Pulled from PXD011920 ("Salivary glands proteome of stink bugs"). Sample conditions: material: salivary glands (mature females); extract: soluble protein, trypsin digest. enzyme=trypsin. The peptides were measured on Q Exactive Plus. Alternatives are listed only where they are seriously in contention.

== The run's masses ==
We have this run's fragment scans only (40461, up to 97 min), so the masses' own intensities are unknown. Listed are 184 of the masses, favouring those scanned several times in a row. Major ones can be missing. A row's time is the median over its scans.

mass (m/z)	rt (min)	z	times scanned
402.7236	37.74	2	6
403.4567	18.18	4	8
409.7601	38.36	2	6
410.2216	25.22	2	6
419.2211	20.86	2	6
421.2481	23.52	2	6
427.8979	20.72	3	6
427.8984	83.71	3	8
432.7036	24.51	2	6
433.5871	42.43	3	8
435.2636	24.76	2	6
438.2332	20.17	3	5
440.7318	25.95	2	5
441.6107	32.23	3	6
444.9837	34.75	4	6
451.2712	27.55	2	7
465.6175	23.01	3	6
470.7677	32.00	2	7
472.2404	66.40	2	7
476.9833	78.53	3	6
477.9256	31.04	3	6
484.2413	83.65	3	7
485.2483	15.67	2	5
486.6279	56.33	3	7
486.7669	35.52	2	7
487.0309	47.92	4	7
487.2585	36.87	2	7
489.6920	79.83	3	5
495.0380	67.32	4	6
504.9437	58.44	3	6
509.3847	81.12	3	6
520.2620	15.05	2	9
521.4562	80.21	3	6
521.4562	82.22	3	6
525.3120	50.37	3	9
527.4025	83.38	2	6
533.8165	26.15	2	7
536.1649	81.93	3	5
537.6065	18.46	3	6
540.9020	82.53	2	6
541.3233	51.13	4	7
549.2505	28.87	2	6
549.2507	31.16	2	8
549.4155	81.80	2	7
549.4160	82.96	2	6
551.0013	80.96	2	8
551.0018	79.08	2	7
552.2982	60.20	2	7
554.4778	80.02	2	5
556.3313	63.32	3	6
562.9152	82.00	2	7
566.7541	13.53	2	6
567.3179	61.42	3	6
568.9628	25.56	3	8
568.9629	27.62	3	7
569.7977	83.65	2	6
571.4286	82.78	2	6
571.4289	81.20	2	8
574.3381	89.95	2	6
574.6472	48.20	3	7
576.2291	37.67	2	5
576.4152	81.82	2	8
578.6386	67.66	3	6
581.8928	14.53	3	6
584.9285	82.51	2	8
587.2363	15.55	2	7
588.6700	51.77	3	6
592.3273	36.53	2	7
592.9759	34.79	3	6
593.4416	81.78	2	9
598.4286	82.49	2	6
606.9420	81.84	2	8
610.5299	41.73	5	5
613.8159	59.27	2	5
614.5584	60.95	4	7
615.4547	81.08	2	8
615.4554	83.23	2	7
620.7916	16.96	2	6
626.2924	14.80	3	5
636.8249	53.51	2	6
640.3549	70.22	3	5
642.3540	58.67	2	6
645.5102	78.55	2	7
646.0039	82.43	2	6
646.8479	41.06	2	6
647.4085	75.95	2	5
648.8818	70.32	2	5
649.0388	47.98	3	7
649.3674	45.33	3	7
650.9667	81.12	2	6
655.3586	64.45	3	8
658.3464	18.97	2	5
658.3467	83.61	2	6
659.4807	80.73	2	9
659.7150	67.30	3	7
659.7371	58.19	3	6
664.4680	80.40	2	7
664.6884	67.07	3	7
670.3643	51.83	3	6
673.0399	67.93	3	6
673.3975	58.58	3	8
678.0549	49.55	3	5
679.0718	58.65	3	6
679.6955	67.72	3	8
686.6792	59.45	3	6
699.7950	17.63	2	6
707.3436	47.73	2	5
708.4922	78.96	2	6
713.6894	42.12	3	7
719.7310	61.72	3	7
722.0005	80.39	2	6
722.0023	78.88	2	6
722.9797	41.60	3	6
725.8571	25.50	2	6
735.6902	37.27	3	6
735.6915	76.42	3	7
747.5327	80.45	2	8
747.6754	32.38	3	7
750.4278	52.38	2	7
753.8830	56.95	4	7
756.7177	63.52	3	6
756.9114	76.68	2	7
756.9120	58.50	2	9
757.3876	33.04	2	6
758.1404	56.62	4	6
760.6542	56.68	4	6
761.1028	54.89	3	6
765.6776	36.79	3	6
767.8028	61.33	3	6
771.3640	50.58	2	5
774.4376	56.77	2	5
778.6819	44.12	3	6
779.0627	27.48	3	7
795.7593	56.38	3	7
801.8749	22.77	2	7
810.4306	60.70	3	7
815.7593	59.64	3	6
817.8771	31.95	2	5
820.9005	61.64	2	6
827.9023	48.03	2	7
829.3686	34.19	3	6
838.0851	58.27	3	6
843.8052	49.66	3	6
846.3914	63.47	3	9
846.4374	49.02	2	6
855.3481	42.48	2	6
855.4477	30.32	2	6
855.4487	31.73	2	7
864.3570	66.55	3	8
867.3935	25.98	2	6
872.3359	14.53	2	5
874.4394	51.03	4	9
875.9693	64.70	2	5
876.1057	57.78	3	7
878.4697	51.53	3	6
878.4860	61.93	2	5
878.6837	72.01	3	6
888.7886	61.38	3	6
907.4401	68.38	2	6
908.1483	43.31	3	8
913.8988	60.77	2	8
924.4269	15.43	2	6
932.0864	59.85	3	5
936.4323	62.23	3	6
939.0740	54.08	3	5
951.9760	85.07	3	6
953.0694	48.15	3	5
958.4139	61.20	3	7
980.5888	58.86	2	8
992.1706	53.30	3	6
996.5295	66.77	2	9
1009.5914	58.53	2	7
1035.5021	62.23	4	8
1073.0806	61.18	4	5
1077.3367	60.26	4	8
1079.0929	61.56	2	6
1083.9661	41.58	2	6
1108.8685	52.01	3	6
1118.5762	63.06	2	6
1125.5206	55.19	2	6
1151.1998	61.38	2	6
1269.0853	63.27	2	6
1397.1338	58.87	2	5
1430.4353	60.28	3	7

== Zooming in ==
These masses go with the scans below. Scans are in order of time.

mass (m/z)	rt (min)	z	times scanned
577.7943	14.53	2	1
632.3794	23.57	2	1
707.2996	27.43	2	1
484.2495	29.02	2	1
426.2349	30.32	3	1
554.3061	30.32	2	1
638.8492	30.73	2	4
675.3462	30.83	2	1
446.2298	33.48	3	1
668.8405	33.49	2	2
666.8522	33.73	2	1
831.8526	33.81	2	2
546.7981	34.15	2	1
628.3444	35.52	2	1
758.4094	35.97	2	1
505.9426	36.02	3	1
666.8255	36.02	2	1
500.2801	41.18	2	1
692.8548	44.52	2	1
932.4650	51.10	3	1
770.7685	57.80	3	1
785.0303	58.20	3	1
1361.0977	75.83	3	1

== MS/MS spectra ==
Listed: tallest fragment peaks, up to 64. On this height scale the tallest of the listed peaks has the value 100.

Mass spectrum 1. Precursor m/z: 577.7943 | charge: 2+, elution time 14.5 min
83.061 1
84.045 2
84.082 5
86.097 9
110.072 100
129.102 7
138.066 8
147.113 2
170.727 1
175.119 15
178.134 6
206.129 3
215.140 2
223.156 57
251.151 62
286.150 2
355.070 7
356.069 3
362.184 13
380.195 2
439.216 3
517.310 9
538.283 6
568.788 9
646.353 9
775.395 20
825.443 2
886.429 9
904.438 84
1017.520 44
Marked peaks: 175.119 is y1 +R, 517.310 is y4 +TLQ, 646.353 is y5 +E, 775.395 is y6 +E, 904.438 is y7 +E, 1017.520 is y8 +L, 251.151 is b2 +HL, 380.195 is b3 +E, 286.150 is y2-NH3, 886.429 is y7-H2O, 362.184 is b3-H2O, 223.156 is a2, 568.788 is precursor-H2O++, 215.140 is int(TL), 84.045 is E-H2O immonium, 86.097 is L/I immonium, 110.072 is H immonium
Candidate peptides: {"HLEEETLQR": 0.99}

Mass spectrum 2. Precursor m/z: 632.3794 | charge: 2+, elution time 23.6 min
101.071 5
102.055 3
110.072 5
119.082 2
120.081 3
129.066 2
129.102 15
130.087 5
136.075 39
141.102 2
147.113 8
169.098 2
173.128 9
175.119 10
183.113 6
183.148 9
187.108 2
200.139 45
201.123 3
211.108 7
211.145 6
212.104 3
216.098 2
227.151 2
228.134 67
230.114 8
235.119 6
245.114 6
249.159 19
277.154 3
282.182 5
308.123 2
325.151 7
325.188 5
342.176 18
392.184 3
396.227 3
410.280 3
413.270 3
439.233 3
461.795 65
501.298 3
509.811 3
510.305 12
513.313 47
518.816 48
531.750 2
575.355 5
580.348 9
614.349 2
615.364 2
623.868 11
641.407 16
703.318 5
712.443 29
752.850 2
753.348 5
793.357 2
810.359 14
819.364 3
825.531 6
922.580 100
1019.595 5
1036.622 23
Marked peaks: 175.119 is y1 +R, 513.313 is y5, 641.407 is y6 +K, 712.443 is y7 +A, 825.531 is y8 +I, 413.270 is y8++, 922.580 is y9 +P, 461.795 is y9++, 1036.622 is y10 +N, 518.816 is y10++, 575.355 is y11++ +L, 228.134 is b2 +NL, 342.176 is b3 +N, 439.233 is b4 +P, 1019.595 is y10-NH3, 510.305 is y10-NH3++, 211.108 is b2-NH3, 325.151 is b3-NH3, 200.139 is a2, 623.868 is precursor-NH3++, 101.071 is int(AG-CO), 129.066 is int(AG), 183.148 is int(PI-CO), 211.145 is int(PI), 212.104 is int(NP), 282.182 is int(PIA), 325.188 is int(LNP)
Candidate peptides: {"NLNPIAKPLAGR": 0.99}

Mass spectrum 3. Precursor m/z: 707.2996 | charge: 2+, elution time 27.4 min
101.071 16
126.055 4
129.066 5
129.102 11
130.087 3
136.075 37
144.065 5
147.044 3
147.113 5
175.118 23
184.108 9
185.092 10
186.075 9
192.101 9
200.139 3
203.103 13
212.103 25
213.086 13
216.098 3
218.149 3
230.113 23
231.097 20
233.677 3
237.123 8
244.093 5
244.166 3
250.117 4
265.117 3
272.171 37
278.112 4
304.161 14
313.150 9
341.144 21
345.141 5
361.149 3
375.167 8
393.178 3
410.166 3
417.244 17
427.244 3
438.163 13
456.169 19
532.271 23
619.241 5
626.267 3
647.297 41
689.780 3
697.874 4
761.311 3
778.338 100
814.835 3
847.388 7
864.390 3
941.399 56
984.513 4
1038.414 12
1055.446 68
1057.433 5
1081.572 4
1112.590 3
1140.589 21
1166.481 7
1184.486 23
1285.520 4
Marked peaks: 175.118 is y1 +R, 304.161 is y2 +E, 417.244 is y3 +I, 532.271 is y4 +D, 647.297 is y5 +D, 778.338 is y6 +M, 941.399 is y7 +Y, 1055.446 is y8 +N, 1184.486 is y9 +E, 129.066 is b2 +GA, 230.113 is b3 +T, 761.311 is y6-NH3, 1038.414 is y8-NH3, 1166.481 is y9-H2O, 212.103 is b3-H2O, 341.144 is b4-H2O, 456.169 is b5-NH3, 101.071 is a2, 203.103 is int(TE-CO), 213.086 is int(TE-H2O), 216.098 is int(EN-CO), 231.097 is int(TE), 244.093 is int(EN), 250.117 is int(NY-CO), 278.112 is int(NY), 345.141 is int(TEN), 136.075 is Y immonium
Candidate peptides: {"GATENYMDDIER": 0.99}

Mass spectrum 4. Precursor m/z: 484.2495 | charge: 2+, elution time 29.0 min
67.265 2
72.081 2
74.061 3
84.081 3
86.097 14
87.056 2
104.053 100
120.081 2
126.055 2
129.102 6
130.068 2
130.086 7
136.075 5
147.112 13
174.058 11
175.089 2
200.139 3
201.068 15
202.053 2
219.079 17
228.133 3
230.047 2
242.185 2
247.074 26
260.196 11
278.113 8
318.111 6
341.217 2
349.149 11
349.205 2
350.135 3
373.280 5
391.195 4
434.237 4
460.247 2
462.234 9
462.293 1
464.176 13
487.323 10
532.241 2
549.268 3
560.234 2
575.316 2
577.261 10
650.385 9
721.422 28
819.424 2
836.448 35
Marked peaks: 147.112 is y1 +K, 260.196 is y2 +I, 373.280 is y3 +I, 487.323 is y4 +N, 650.385 is y5 +Y, 721.422 is y6 +A, 836.448 is y7 +D, 247.074 is b2 +MD, 318.111 is b3 +A, 129.102 is y1-H2O, 130.086 is y1-NH3, 242.185 is y2-H2O, 819.424 is y7-NH3, 219.079 is a2, 200.139 is int(NI-CO), 228.133 is int(NI), 278.113 is int(YN), 341.217 is int(NII), 349.149 is int(AYN), 350.135 is int(DAY), 391.195 is int(YNI), 462.234 is int(AYNI), 464.176 is int(DAYN), 84.081 is K-NH3 immonium, 86.097 is L/I immonium, 87.056 is N immonium, 104.053 is M immonium, 136.075 is Y immonium
Candidate peptides: {"MDAYNIIK": 0.99}

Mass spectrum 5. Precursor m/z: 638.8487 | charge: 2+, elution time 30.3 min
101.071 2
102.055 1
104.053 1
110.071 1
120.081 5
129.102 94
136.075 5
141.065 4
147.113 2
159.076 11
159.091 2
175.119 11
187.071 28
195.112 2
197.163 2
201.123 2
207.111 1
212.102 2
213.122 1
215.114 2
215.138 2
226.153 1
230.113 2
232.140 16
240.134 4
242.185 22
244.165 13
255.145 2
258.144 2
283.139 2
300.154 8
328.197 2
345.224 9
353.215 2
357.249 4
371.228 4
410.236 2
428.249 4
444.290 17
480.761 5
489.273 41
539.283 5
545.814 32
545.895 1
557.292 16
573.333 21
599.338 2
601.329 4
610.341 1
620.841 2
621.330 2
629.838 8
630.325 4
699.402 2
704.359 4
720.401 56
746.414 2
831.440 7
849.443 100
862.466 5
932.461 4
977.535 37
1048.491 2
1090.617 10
Marked peaks: 175.119 is y1 +R, 232.140 is y2 +G, 345.224 is y3 +I, 444.290 is y4 +V, 573.333 is y5 +E, 720.401 is y6 +F, 849.443 is y7 +E, 977.535 is y8 +K, 489.273 is y8++, 1090.617 is y9 +L, 545.814 is y9++, 610.341 is y10++ +E, 187.071 is b2 +GE, 300.154 is b3 +L, 428.249 is b4 +K, 557.292 is b5 +E, 704.359 is b6 +F, 932.461 is b8 +EV, 215.114 is y2-NH3, 328.197 is y3-NH3, 831.440 is y7-H2O, 480.761 is y8-NH3++, 601.329 is y10-H2O++, 410.236 is b4-H2O, 539.283 is b5-H2O, 159.076 is a2, 629.838 is precursor-H2O++, 240.134 is int(KE-H2O), 242.185 is int(LK), 258.144 is int(KE), 353.215 is int(ELK-H2O), 371.228 is int(ELK), 102.055 is E immonium, 120.081 is F immonium
Candidate peptides: {"GELKEFEVIGR": 0.99}

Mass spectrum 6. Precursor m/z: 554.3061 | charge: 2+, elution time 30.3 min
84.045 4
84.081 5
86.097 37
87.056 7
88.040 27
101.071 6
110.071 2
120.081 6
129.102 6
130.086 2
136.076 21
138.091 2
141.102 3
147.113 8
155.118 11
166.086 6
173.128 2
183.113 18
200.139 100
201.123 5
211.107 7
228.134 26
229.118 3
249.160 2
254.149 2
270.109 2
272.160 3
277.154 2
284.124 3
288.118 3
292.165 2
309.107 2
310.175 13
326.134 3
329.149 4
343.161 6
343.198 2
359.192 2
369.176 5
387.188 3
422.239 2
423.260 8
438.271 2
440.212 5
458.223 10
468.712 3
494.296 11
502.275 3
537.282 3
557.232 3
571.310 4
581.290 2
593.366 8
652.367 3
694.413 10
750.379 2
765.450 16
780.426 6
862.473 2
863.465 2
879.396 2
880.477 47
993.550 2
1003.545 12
Marked peaks: 147.113 is y1 +K, 310.175 is y2 +Y, 423.260 is y3 +L, 494.296 is y4 +A, 593.366 is y5 +V, 694.413 is y6 +T, 765.450 is y7 +A, 880.477 is y8 +D, 228.134 is b2 +NL, 343.161 is b3 +D, 129.102 is y1-H2O, 130.086 is y1-NH3, 292.165 is y2-H2O, 862.473 is y8-H2O, 211.107 is b2-NH3, 326.134 is b3-NH3, 780.426 is b8-H2O, 87.056 is a1, 200.139 is a2, 173.128 is int(TV-CO), 183.113 is int(TV-H2O), 201.123 is int(TV), 229.118 is int(LD), 249.160 is int(LY-CO), 254.149 is int(ATV-H2O), 270.109 is int(DAT-H2O), 272.160 is int(ATV), 277.154 is int(LY), 288.118 is int(DAT), 343.198 is int(ATVA), 387.188 is int(DATV), 84.081 is K-NH3 immonium, 86.097 is L/I immonium, 88.040 is D immonium, 136.076 is Y immonium
Candidate peptides: {"NLDATVALYK": 0.99}

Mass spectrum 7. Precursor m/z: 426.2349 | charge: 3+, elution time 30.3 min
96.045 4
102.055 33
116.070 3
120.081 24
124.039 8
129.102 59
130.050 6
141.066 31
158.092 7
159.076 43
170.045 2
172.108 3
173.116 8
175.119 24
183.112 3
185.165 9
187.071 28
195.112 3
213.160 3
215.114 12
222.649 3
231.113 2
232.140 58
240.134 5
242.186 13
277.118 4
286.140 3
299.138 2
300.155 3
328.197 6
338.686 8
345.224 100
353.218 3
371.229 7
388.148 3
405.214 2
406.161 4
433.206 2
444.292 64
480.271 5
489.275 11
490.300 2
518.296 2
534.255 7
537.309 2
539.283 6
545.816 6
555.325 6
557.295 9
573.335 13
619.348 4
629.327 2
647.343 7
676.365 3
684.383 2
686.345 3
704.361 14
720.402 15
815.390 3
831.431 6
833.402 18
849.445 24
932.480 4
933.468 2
Same neutral mass as scan 5, in a different charge state and at about the same time. The peaks in common include scan 5's y2, y3, y4, y5, y6, y7, y8++ and y9++.
Marked peaks: 175.119 is y1 +R, 232.140 is y2 +G, 345.224 is y3 +I, 173.116 is y3++, 444.292 is y4 +V, 222.649 is y4++, 573.335 is y5 +E, 720.402 is y6 +F, 849.445 is y7 +E, 489.275 is y8++ +K, 545.816 is y9++ +L, 187.071 is b2 +GE, 300.155 is b3 +L, 557.295 is b5 +KE, 704.361 is b6 +F, 833.402 is b7 +E, 932.480 is b8 +V, 158.092 is y1-NH3, 215.114 is y2-NH3, 328.197 is y3-NH3, 555.325 is y5-H2O, 831.431 is y7-H2O, 480.271 is y8-H2O++, 539.283 is b5-H2O, 686.345 is b6-H2O, 815.390 is b7-H2O, 159.076 is a2, 676.365 is a6, 185.165 is int(VI-CO), 213.160 is int(VI), 242.186 is int(LK), 277.118 is int(EF), 353.218 is int(ELK-H2O), 371.229 is int(ELK), 388.148 is int(EFE-H2O), 405.214 is int(KEF), 406.161 is int(EFE), 518.296 is int(LKEF), 534.255 is int(KEFE), 102.055 is E immonium, 120.081 is F immonium
Candidate peptides: {"GELKEFEVIGR": 0.99}

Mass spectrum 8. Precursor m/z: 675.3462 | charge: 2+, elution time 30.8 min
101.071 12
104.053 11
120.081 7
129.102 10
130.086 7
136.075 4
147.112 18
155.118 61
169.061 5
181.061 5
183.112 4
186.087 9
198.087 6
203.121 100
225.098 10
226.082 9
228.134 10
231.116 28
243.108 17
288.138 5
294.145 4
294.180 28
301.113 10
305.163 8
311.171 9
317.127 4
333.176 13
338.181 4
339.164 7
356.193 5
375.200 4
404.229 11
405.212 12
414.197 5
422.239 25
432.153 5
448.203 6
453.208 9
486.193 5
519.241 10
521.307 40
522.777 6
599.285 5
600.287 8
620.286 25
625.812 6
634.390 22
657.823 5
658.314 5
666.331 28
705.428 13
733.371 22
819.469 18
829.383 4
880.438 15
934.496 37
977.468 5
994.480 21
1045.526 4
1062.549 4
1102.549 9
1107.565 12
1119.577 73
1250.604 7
Marked peaks: 147.112 is y1 +K, 294.180 is y2 +F, 422.239 is y3 +Q, 521.307 is y4 +V, 634.390 is y5 +I, 705.428 is y6 +A, 819.469 is y7 +N, 934.496 is y8 +D, 1062.549 is y9 +Q, 1119.577 is y10 +G, 625.812 is y11++ +M, 231.116 is b2 +VM, 288.138 is b3 +G, 829.383 is b8, 129.102 is y1-H2O, 130.086 is y1-NH3, 404.229 is y3-H2O, 405.212 is y3-NH3, 1045.526 is y9-NH3, 522.777 is y9-H2O++, 1102.549 is y10-NH3, 203.121 is a2, 186.087 is int(GQ), 228.134 is int(VQ), 301.113 is int(GQD), 317.127 is int(MGQ), 375.200 is int(VQF), 414.197 is int(DNAI), 432.153 is int(MGQD), 101.071 is Q immonium, 104.053 is M immonium, 120.081 is F immonium
Candidate peptides: {"VMGQDNAIVQFK": 0.99}

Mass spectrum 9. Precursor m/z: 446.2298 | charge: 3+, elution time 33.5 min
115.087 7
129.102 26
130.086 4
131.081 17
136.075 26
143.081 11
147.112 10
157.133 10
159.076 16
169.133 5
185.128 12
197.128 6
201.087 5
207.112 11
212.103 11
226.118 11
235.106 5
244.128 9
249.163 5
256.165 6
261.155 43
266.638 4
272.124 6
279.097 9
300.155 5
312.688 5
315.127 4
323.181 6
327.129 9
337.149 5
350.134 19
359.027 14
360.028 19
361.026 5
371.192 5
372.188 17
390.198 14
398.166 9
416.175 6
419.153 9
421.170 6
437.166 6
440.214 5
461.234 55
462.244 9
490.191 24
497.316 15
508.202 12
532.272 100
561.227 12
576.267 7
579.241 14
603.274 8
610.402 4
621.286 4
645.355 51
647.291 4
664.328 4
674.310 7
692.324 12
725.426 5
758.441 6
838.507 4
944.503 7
Marked peaks: 147.112 is y1 +K, 261.155 is y2 +N, 131.081 is y2++, 390.198 is y3 +E, 461.234 is y4 +A, 532.272 is y5 +A, 266.638 is y5++, 645.355 is y6 +L, 323.181 is y6++, 758.441 is y7 +L, 944.503 is y9 +DA, 159.076 is b2 +AS, 508.202 is b5 +AYD, 579.241 is b6 +A, 692.324 is b7 +L, 129.102 is y1-H2O, 130.086 is y1-NH3, 244.128 is y2-NH3, 372.188 is y3-H2O, 212.103 is b3-H2O, 490.191 is b5-H2O, 561.227 is b6-H2O, 674.310 is b7-H2O, 664.328 is a7, 115.087 is int(AA-CO), 143.081 is int(AA), 157.133 is int(AL-CO), 185.128 is int(AL), 201.087 is int(AE), 207.112 is int(AY-CO), 235.106 is int(AY), 256.165 is int(LAA), 272.124 is int(AAE), 279.097 is int(YD), 300.155 is int(DAL), 315.127 is int(AEN), 350.134 is int(AYD), 421.170 is int(AYDA), 437.166 is int(SAYD), 136.075 is Y immonium
Candidate peptides: {"ASAYDALLAAENK": 0.99}

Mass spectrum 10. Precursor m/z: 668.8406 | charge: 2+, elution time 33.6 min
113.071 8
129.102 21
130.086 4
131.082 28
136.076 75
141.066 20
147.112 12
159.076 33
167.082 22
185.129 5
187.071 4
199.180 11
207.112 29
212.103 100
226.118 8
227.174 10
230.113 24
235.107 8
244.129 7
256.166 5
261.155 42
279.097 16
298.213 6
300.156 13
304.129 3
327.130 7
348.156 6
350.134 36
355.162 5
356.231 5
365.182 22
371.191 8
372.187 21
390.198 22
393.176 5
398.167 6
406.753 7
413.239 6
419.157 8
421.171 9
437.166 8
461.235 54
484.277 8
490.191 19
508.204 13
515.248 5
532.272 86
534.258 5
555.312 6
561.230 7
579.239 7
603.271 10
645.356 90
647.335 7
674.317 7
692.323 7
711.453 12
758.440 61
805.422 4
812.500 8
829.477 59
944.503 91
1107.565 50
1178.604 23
Same neutral mass as scan 9, in a different charge state and at about the same time. The peaks in common include that scan's y1, y2, y3, y4, y5, y6, y7 and y9.
Marked peaks: 147.112 is y1 +K, 261.155 is y2 +N, 390.198 is y3 +E, 461.235 is y4 +A, 532.272 is y5 +A, 645.356 is y6 +L, 758.440 is y7 +L, 829.477 is y8 +A, 944.503 is y9 +D, 1107.565 is y10 +Y, 1178.604 is y11 +A, 159.076 is b2 +AS, 230.113 is b3 +A, 393.176 is b4 +Y, 508.204 is b5 +D, 579.239 is b6 +A, 692.323 is b7 +L, 129.102 is y1-H2O, 130.086 is y1-NH3, 244.129 is y2-NH3, 372.187 is y3-H2O, 515.248 is y5-NH3, 141.066 is b2-H2O, 212.103 is b3-H2O, 490.191 is b5-H2O, 561.230 is b6-H2O, 674.317 is b7-H2O, 131.082 is a2, 365.182 is a4, 185.129 is int(AL), 187.071 is int(DA), 199.180 is int(LL-CO), 207.112 is int(AY-CO), 227.174 is int(LL), 235.107 is int(AY), 256.166 is int(LAA), 279.097 is int(YD), 298.213 is int(ALL), 300.156 is int(DAL), 350.134 is int(AYD), 413.239 is int(DALL), 421.171 is int(AYDA), 437.166 is int(SAYD), 136.076 is Y immonium
Candidate peptides: {"ASAYDALLAAENK": 0.99}

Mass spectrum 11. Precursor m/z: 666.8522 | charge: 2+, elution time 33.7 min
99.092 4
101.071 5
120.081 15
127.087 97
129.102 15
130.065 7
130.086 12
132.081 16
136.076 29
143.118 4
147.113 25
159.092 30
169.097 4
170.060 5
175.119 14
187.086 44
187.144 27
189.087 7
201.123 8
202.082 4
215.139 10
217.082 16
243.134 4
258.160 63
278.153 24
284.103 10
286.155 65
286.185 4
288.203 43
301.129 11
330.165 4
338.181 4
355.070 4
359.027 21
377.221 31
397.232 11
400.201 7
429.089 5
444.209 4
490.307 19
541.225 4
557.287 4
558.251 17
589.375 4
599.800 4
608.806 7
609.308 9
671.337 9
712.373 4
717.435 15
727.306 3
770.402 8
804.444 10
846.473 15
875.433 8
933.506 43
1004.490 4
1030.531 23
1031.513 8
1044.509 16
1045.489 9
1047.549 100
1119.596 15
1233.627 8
Marked peaks: 147.113 is y1 +K, 278.153 is y2 +M, 377.221 is y3 +V, 490.307 is y4 +I, 589.375 is y5 +V, 717.435 is y6 +Q, 846.473 is y7 +E, 933.506 is y8 +S, 1047.549 is y9 +N, 1233.627 is y10 +W, 286.155 is b2 +VW, 400.201 is b3 +N, 129.102 is y1-H2O, 130.086 is y1-NH3, 1030.531 is y9-NH3, 608.806 is y10-NH3++, 727.306 is b6-NH3, 258.160 is a2, 189.087 is int(SE-CO), 202.082 is int(NS), 217.082 is int(SE), 301.129 is int(WN), 444.209 is int(SEQV), 101.071 is Q immonium, 159.092 is W immonium, 609.308 is y10-NH3++ M+1
Candidate peptides: {"VWNSEQVIVMK": 0.99}

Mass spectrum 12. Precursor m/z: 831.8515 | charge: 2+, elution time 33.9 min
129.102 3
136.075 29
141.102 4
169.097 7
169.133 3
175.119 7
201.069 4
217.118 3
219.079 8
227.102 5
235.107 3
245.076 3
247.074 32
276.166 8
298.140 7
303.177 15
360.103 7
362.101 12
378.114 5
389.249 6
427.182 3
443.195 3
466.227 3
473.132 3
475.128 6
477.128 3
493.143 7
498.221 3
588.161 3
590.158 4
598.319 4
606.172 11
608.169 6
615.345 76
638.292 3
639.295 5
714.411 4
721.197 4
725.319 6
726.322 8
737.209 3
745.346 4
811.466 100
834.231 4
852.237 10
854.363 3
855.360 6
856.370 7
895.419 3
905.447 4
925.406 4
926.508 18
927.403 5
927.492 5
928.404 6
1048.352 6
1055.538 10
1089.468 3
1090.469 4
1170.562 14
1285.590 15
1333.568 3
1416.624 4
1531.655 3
Marked peaks: 175.119 is y1 +R, 276.166 is y2 +T, 389.249 is y3 +I, 615.345 is y5 +PE, 714.411 is y6 +V, 811.466 is y7 +P, 1055.538 is y9 +ED, 1170.562 is y10 +D, 1285.590 is y11 +D, 1416.624 is y12 +M, 1531.655 is y13 +D, 247.074 is b2 +MD, 378.114 is b3 +M, 493.143 is b4 +D, 608.169 is b5 +D, 737.209 is b6 +E, 852.237 is b7 +D, 1048.352 is b9 +PV, 598.319 is y5-NH3, 360.103 is b3-H2O, 475.128 is b4-H2O, 590.158 is b5-H2O, 834.231 is b7-H2O, 219.079 is a2, 227.102 is int(PE), 245.076 is int(DE), 362.101 is int(DMD), 477.128 is int(DMDD)
Candidate peptides: {"MDMDDEDPVPEITR": 0.99}

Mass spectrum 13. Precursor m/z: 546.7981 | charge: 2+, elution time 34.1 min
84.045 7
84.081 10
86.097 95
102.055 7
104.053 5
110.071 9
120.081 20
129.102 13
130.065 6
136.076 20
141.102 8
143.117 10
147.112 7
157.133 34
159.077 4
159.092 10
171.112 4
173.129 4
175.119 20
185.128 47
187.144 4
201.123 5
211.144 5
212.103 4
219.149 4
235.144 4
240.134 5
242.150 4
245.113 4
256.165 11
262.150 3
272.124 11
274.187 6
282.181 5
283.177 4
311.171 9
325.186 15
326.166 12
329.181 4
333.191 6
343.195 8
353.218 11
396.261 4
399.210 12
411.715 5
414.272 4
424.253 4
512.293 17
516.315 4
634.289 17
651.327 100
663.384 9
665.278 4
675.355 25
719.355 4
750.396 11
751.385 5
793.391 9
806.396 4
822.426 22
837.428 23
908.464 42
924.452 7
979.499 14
Marked peaks: 175.119 is y1 +R, 651.327 is y5, 326.166 is y5++, 750.396 is y6 +V, 837.428 is y7 +S, 908.464 is y8 +A, 979.499 is y9 +A, 185.128 is b2 +LA, 256.165 is b3 +A, 343.195 is b4 +S, 325.186 is b4-H2O, 424.253 is b5-H2O, 157.133 is a2, 159.077 is int(AS), 329.181 is int(AASV), 86.097 is L/I immonium, 104.053 is M immonium, 120.081 is F immonium
Candidate peptides: {"LAASVPMFTR": 0.99}

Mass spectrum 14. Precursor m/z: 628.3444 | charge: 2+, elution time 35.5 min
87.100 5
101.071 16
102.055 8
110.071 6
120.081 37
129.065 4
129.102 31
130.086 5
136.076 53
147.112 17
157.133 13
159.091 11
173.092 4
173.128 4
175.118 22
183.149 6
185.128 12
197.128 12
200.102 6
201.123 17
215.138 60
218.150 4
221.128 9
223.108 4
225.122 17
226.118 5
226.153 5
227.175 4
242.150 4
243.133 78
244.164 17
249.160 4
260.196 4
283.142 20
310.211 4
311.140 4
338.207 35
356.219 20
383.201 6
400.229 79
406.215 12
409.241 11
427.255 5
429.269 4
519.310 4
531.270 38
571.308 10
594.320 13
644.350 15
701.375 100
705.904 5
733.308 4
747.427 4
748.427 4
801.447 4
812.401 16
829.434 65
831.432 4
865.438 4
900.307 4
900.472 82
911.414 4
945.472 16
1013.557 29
Marked peaks: 175.118 is y1 +R, 400.229 is y3 +PQ, 531.270 is y4 +M, 644.350 is y5 +L, 701.375 is y6 +G, 829.434 is y7 +Q, 900.472 is y8 +A, 1013.557 is y9 +L, 243.133 is b2 +EL, 356.219 is b3 +L, 427.255 is b4 +A, 383.201 is y3-NH3, 812.401 is y7-NH3, 225.122 is b2-H2O, 338.207 is b3-H2O, 409.241 is b4-H2O, 594.320 is b6-H2O, 102.055 is a1, 215.138 is a2, 157.133 is int(LA-CO), 185.128 is int(LA), 200.102 is int(AQ), 226.118 is int(PQ), 227.175 is int(LL), 101.071 is Q immonium
Candidate peptides: {"ELLAQGLMPQR": 0.99}

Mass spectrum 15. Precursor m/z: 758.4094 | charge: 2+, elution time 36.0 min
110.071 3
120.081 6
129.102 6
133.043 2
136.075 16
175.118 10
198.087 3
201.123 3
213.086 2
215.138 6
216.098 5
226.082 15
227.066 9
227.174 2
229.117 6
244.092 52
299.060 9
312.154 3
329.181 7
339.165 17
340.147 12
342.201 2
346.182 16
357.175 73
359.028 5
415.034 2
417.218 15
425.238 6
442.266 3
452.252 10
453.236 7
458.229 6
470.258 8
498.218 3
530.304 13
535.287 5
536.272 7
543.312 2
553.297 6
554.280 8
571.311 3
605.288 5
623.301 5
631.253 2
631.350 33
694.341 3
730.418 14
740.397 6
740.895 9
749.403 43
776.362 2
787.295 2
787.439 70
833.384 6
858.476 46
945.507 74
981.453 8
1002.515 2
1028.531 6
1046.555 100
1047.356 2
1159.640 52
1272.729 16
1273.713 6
Marked peaks: 175.118 is y1 +R, 346.182 is y3 +GN, 417.218 is y4 +A, 530.304 is y5 +L, 631.350 is y6 +T, 730.418 is y7 +V, 787.439 is y8 +G, 858.476 is y9 +A, 945.507 is y10 +S, 1046.555 is y11 +T, 1159.640 is y12 +L, 1272.729 is y13 +I, 244.092 is b2 +QD, 357.175 is b3 +I, 470.258 is b4 +L, 571.311 is b5 +T, 226.082 is b2-H2O, 227.066 is b2-NH3, 339.165 is b3-H2O, 340.147 is b3-NH3, 452.252 is b4-H2O, 453.236 is b4-NH3, 553.297 is b5-H2O, 554.280 is b5-NH3, 216.098 is a2, 329.181 is a3, 442.266 is a4, 543.312 is a5, 749.403 is precursor-H2O++, 201.123 is int(VT), 215.138 is int(LT), 227.174 is int(IL), 229.117 is int(DI), 342.201 is int(DIL)
Candidate peptides: {"QDILTSAGVTLAGNR": 0.99}

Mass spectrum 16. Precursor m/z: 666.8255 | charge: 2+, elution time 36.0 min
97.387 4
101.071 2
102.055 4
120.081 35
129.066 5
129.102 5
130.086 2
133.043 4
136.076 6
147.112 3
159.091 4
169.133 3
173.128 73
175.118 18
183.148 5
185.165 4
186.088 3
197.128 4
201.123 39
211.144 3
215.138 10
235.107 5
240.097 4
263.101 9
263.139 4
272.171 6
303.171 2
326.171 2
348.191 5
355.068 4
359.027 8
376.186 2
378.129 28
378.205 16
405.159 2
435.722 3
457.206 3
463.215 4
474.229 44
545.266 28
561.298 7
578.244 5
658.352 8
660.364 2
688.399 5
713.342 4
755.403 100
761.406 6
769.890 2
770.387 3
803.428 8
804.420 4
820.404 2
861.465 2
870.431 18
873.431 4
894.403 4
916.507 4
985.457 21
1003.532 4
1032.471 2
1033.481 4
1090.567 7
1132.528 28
Marked peaks: 175.118 is y1 +R, 474.229 is y4 +PSD, 545.266 is y5 +A, 658.352 is y6 +I, 755.403 is y7 +P, 378.205 is y7++, 870.431 is y8 +D, 435.722 is y8++, 985.457 is y9 +D, 1132.528 is y10 +F, 201.123 is b2 +SI, 348.191 is b3 +F, 463.215 is b4 +D, 578.244 is b5 +D, 457.206 is y4-NH3, 173.128 is a2, 183.148 is int(PI-CO), 211.144 is int(PI), 235.107 is int(FD-CO), 263.101 is int(FD), 326.171 is int(DPI), 376.186 is int(IFD), 378.129 is int(FDD), 120.081 is F immonium
Candidate peptides: {"SIFDDPIAPSDR": 0.99}

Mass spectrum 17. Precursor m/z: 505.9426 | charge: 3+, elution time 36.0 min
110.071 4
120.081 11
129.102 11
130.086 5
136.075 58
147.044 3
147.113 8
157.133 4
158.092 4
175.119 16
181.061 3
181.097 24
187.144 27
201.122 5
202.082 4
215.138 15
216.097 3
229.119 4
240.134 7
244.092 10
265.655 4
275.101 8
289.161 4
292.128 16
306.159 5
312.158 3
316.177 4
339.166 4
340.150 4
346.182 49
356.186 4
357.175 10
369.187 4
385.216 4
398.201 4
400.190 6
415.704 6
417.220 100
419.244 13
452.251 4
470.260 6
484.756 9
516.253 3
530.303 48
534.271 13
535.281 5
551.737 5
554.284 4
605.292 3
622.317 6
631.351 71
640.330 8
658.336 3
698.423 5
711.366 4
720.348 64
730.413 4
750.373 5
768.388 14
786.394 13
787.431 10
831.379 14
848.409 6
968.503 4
The same neutral mass as scan 15, in a different charge state and at about the same time. Recurring here: scan 15's b4, y1, y3, y4, y5, y6, y7 and y8.
Marked peaks: 175.119 is y1 +R, 289.161 is y2 +N, 346.182 is y3 +G, 417.220 is y4 +A, 530.303 is y5 +L, 265.655 is y5++, 631.351 is y6 +T, 316.177 is y6++, 730.413 is y7 +V, 787.431 is y8 +G, 244.092 is b2 +QD, 357.175 is b3 +I, 470.260 is b4 +L, 658.336 is b6 +TS, 786.394 is b8 +AG, 158.092 is y1-NH3, 400.190 is y4-NH3, 385.216 is y8-H2O++, 339.166 is b3-H2O, 340.150 is b3-NH3, 452.251 is b4-H2O, 554.284 is b5-NH3, 640.330 is b6-H2O, 711.366 is b7-H2O, 768.388 is b8-H2O, 968.503 is b10-H2O, 216.097 is a2, 187.144 is int(LT-CO), 201.122 is int(VT), 215.138 is int(LT), 229.119 is int(DI)
Candidate peptides: {"QDILTSAGVTLAGNR": 0.99}

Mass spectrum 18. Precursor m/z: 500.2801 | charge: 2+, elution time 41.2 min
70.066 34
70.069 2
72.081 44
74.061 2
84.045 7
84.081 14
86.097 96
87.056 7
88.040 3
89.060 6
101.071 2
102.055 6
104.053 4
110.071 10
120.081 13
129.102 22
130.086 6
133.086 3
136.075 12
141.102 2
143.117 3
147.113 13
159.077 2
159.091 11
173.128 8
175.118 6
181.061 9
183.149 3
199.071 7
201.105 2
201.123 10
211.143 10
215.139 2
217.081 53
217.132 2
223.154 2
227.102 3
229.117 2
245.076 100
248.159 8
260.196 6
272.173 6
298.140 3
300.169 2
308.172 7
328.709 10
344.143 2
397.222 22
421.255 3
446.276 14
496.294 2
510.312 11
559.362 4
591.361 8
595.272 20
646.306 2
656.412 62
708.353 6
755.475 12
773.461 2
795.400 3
Marked peaks: 147.113 is y1 +K, 260.196 is y2 +L, 446.276 is y3 +W, 559.362 is y4 +L, 656.412 is y5 +P, 328.709 is y5++, 755.475 is y6 +V, 245.076 is b2 +DE, 344.143 is b3 +V, 129.102 is y1-H2O, 130.086 is y1-NH3, 88.040 is a1, 217.081 is a2, 183.149 is int(PL-CO), 201.123 is int(EV-CO), 211.143 is int(PL), 229.117 is int(EV), 272.173 is int(LW-CO), 300.169 is int(LW), 397.222 is int(PLW), 496.294 is int(VPLW), 70.066 is P immonium, 72.081 is V immonium, 84.045 is E-H2O immonium, 84.081 is K-NH3 immonium, 86.097 is L/I immonium, 102.055 is E immonium, 159.091 is W immonium
Candidate peptides: {"DEVPLWLK": 0.99}

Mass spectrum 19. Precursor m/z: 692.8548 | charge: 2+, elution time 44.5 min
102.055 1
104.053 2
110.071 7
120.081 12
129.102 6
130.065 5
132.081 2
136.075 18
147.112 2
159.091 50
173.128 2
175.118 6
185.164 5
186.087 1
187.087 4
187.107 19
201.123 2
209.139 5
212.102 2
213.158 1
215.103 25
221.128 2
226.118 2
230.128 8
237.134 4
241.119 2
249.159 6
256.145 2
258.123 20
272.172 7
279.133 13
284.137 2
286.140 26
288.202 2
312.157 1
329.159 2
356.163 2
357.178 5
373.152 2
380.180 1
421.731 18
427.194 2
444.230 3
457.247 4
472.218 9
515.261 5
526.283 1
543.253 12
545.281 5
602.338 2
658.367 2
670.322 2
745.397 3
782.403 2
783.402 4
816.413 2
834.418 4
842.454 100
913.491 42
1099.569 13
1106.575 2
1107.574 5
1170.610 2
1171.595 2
Marked peaks: 175.118 is y1 +R, 272.172 is y2 +P, 545.281 is y4 +C[Carbamidomethyl]L, 658.367 is y5 +I, 745.397 is y6 +S, 842.454 is y7 +P, 421.731 is y7++, 913.491 is y8 +A, 457.247 is y8++, 1099.569 is y9 +W, 1170.610 is y10 +A, 215.103 is b2 +DV, 286.140 is b3 +A, 472.218 is b4 +W, 543.253 is b5 +A, 187.107 is a2, 515.261 is a5, 173.128 is int(SI-CO), 201.123 is int(SI), 230.128 is int(AW-CO), 258.123 is int(AW), 329.159 is int(AWA), 159.091 is W immonium
Candidate peptides: {"DVAWAPSIC[Carbamidomethyl]LPR": 0.99}

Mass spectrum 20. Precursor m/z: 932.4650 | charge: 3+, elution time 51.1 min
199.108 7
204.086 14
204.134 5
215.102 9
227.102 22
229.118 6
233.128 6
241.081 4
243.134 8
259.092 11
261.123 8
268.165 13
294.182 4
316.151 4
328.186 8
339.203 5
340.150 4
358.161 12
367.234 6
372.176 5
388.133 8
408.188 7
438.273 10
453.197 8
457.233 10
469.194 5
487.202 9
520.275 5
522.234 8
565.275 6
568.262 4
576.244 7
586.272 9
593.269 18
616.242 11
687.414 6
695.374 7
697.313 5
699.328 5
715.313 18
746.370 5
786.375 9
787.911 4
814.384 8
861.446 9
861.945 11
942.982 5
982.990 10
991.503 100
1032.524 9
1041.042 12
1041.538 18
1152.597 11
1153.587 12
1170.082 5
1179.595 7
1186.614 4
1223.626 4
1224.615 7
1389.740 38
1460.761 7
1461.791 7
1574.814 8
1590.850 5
Marked peaks: 204.134 is y2 +GK, 687.414 is y6, 1032.524 is y9 +TED, 1179.595 is y10 +F, 1389.740 is y12 +PI, 695.374 is y12++, 1460.761 is y13 +A, 1574.814 is y14 +N, 787.911 is y14++, 861.446 is y15++ +F, 942.982 is y16++ +Y, 991.503 is y17++ +P, 1041.042 is y18++ +V, 1170.082 is y20++ +EE, 215.102 is b2 +VD, 328.186 is b3 +L, 457.233 is b4 +E, 586.272 is b5 +E, 715.313 is b6 +E, 814.384 is b7 +V, 982.990 is y17-NH3++, 568.262 is b5-H2O, 229.118 is int(DL), 233.128 is int(PY-CO), 241.081 is int(EE-H2O), 243.134 is int(LE), 259.092 is int(EE), 261.123 is int(PY), 340.150 is int(DLE-H2O), 358.161 is int(DLE), 372.176 is int(LEE), 388.133 is int(EEE), 487.202 is int(DLEE), 522.234 is int(PYFN), 593.269 is int(PYFNA), 861.945 is y15++ M+1, 1041.538 is y18++ M+1
Candidate peptides: {"VDLEEEVPYFNAPIFTEDKNQIGK": 0.99}

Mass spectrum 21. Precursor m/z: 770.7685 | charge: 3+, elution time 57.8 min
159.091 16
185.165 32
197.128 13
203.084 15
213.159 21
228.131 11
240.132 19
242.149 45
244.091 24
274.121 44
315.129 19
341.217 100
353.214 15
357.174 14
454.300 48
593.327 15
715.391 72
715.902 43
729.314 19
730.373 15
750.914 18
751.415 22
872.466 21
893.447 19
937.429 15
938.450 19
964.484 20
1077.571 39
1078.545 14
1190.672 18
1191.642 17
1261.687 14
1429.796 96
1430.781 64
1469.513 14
Marked peaks: 593.327 is y5, 893.447 is y7 +YH, 964.484 is y8 +A, 1077.571 is y9 +L, 1261.687 is y11 +AL, 715.391 is y13++ +PA, 750.914 is y14++ +A, 213.159 is b2 +VL, 341.217 is b3 +Q, 454.300 is b4 +I, 185.165 is a2, 228.131 is int(IN), 240.132 is int(APA), 242.149 is int(LQ), 244.091 is int(NE), 315.129 is int(NEA), 353.214 is int(PAAL), 357.174 is int(INE), 751.415 is y14++ M+1
Candidate peptides: {"VLQIINEAPAALLAYHIGFEK": 0.99}

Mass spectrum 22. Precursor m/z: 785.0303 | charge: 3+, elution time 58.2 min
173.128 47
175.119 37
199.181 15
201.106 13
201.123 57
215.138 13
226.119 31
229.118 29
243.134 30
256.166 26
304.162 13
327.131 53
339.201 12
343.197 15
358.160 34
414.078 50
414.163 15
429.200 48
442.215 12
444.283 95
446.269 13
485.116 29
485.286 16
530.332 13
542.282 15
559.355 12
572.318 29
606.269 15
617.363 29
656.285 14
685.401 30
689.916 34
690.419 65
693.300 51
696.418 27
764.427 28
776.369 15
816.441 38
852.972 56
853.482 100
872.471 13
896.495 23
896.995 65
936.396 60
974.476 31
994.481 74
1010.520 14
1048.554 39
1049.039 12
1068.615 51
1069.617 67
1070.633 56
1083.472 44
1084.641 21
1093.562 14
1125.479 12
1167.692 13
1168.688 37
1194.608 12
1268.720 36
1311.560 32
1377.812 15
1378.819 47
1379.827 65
Marked peaks: 175.119 is y1 +R, 304.162 is y2 +E, 606.269 is y5 +GNM, 693.300 is y6 +S, 936.396 is y8 +GW, 1083.472 is y9 +F, 1311.560 is y11 +PM, 656.285 is y11++, 215.138 is b2 +LT
Candidate peptides: {"LTDSPC[Carbamidomethyl]ALIAPMFGWSGNMER": 0.90}

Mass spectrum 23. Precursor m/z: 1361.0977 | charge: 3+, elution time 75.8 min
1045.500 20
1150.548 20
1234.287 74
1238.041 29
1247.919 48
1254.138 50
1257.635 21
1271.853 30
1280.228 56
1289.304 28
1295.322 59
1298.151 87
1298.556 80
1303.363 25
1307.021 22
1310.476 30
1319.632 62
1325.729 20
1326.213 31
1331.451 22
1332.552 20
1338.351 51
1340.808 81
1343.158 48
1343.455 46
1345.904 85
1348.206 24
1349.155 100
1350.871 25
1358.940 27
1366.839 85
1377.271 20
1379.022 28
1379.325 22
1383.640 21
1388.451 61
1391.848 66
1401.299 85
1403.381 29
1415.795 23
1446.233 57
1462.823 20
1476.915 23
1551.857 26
Marked peaks: nothing assigned
Candidate peptides: no reliable match

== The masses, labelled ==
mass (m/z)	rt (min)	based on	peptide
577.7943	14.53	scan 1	HLEEETLQR
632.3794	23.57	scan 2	NLNPIAKPLAGR
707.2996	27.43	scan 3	GATENYMDDIER
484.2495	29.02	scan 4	MDAYNIIK
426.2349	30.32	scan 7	GELKEFEVIGR
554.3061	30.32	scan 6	NLDATVALYK
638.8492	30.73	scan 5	GELKEFEVIGR
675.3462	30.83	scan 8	VMGQDNAIVQFK
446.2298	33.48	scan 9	ASAYDALLAAENK
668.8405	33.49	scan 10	ASAYDALLAAENK
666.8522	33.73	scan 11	VWNSEQVIVMK
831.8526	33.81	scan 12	MDMDDEDPVPEITR
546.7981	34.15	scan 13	LAASVPMFTR
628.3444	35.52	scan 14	ELLAQGLMPQR
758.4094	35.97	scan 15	QDILTSAGVTLAGNR
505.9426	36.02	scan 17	QDILTSAGVTLAGNR
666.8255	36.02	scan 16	SIFDDPIAPSDR
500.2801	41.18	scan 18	DEVPLWLK
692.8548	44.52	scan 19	DVAWAPSIC[Carbamidomethyl]LPR
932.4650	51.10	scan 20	VDLEEEVPYFNAPIFTEDKNQIGK
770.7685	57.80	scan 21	VLQIINEAPAALLAYHIGFEK
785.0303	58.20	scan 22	LTDSPC[Carbamidomethyl]ALIAPMFGWSGNMER
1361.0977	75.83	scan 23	unknown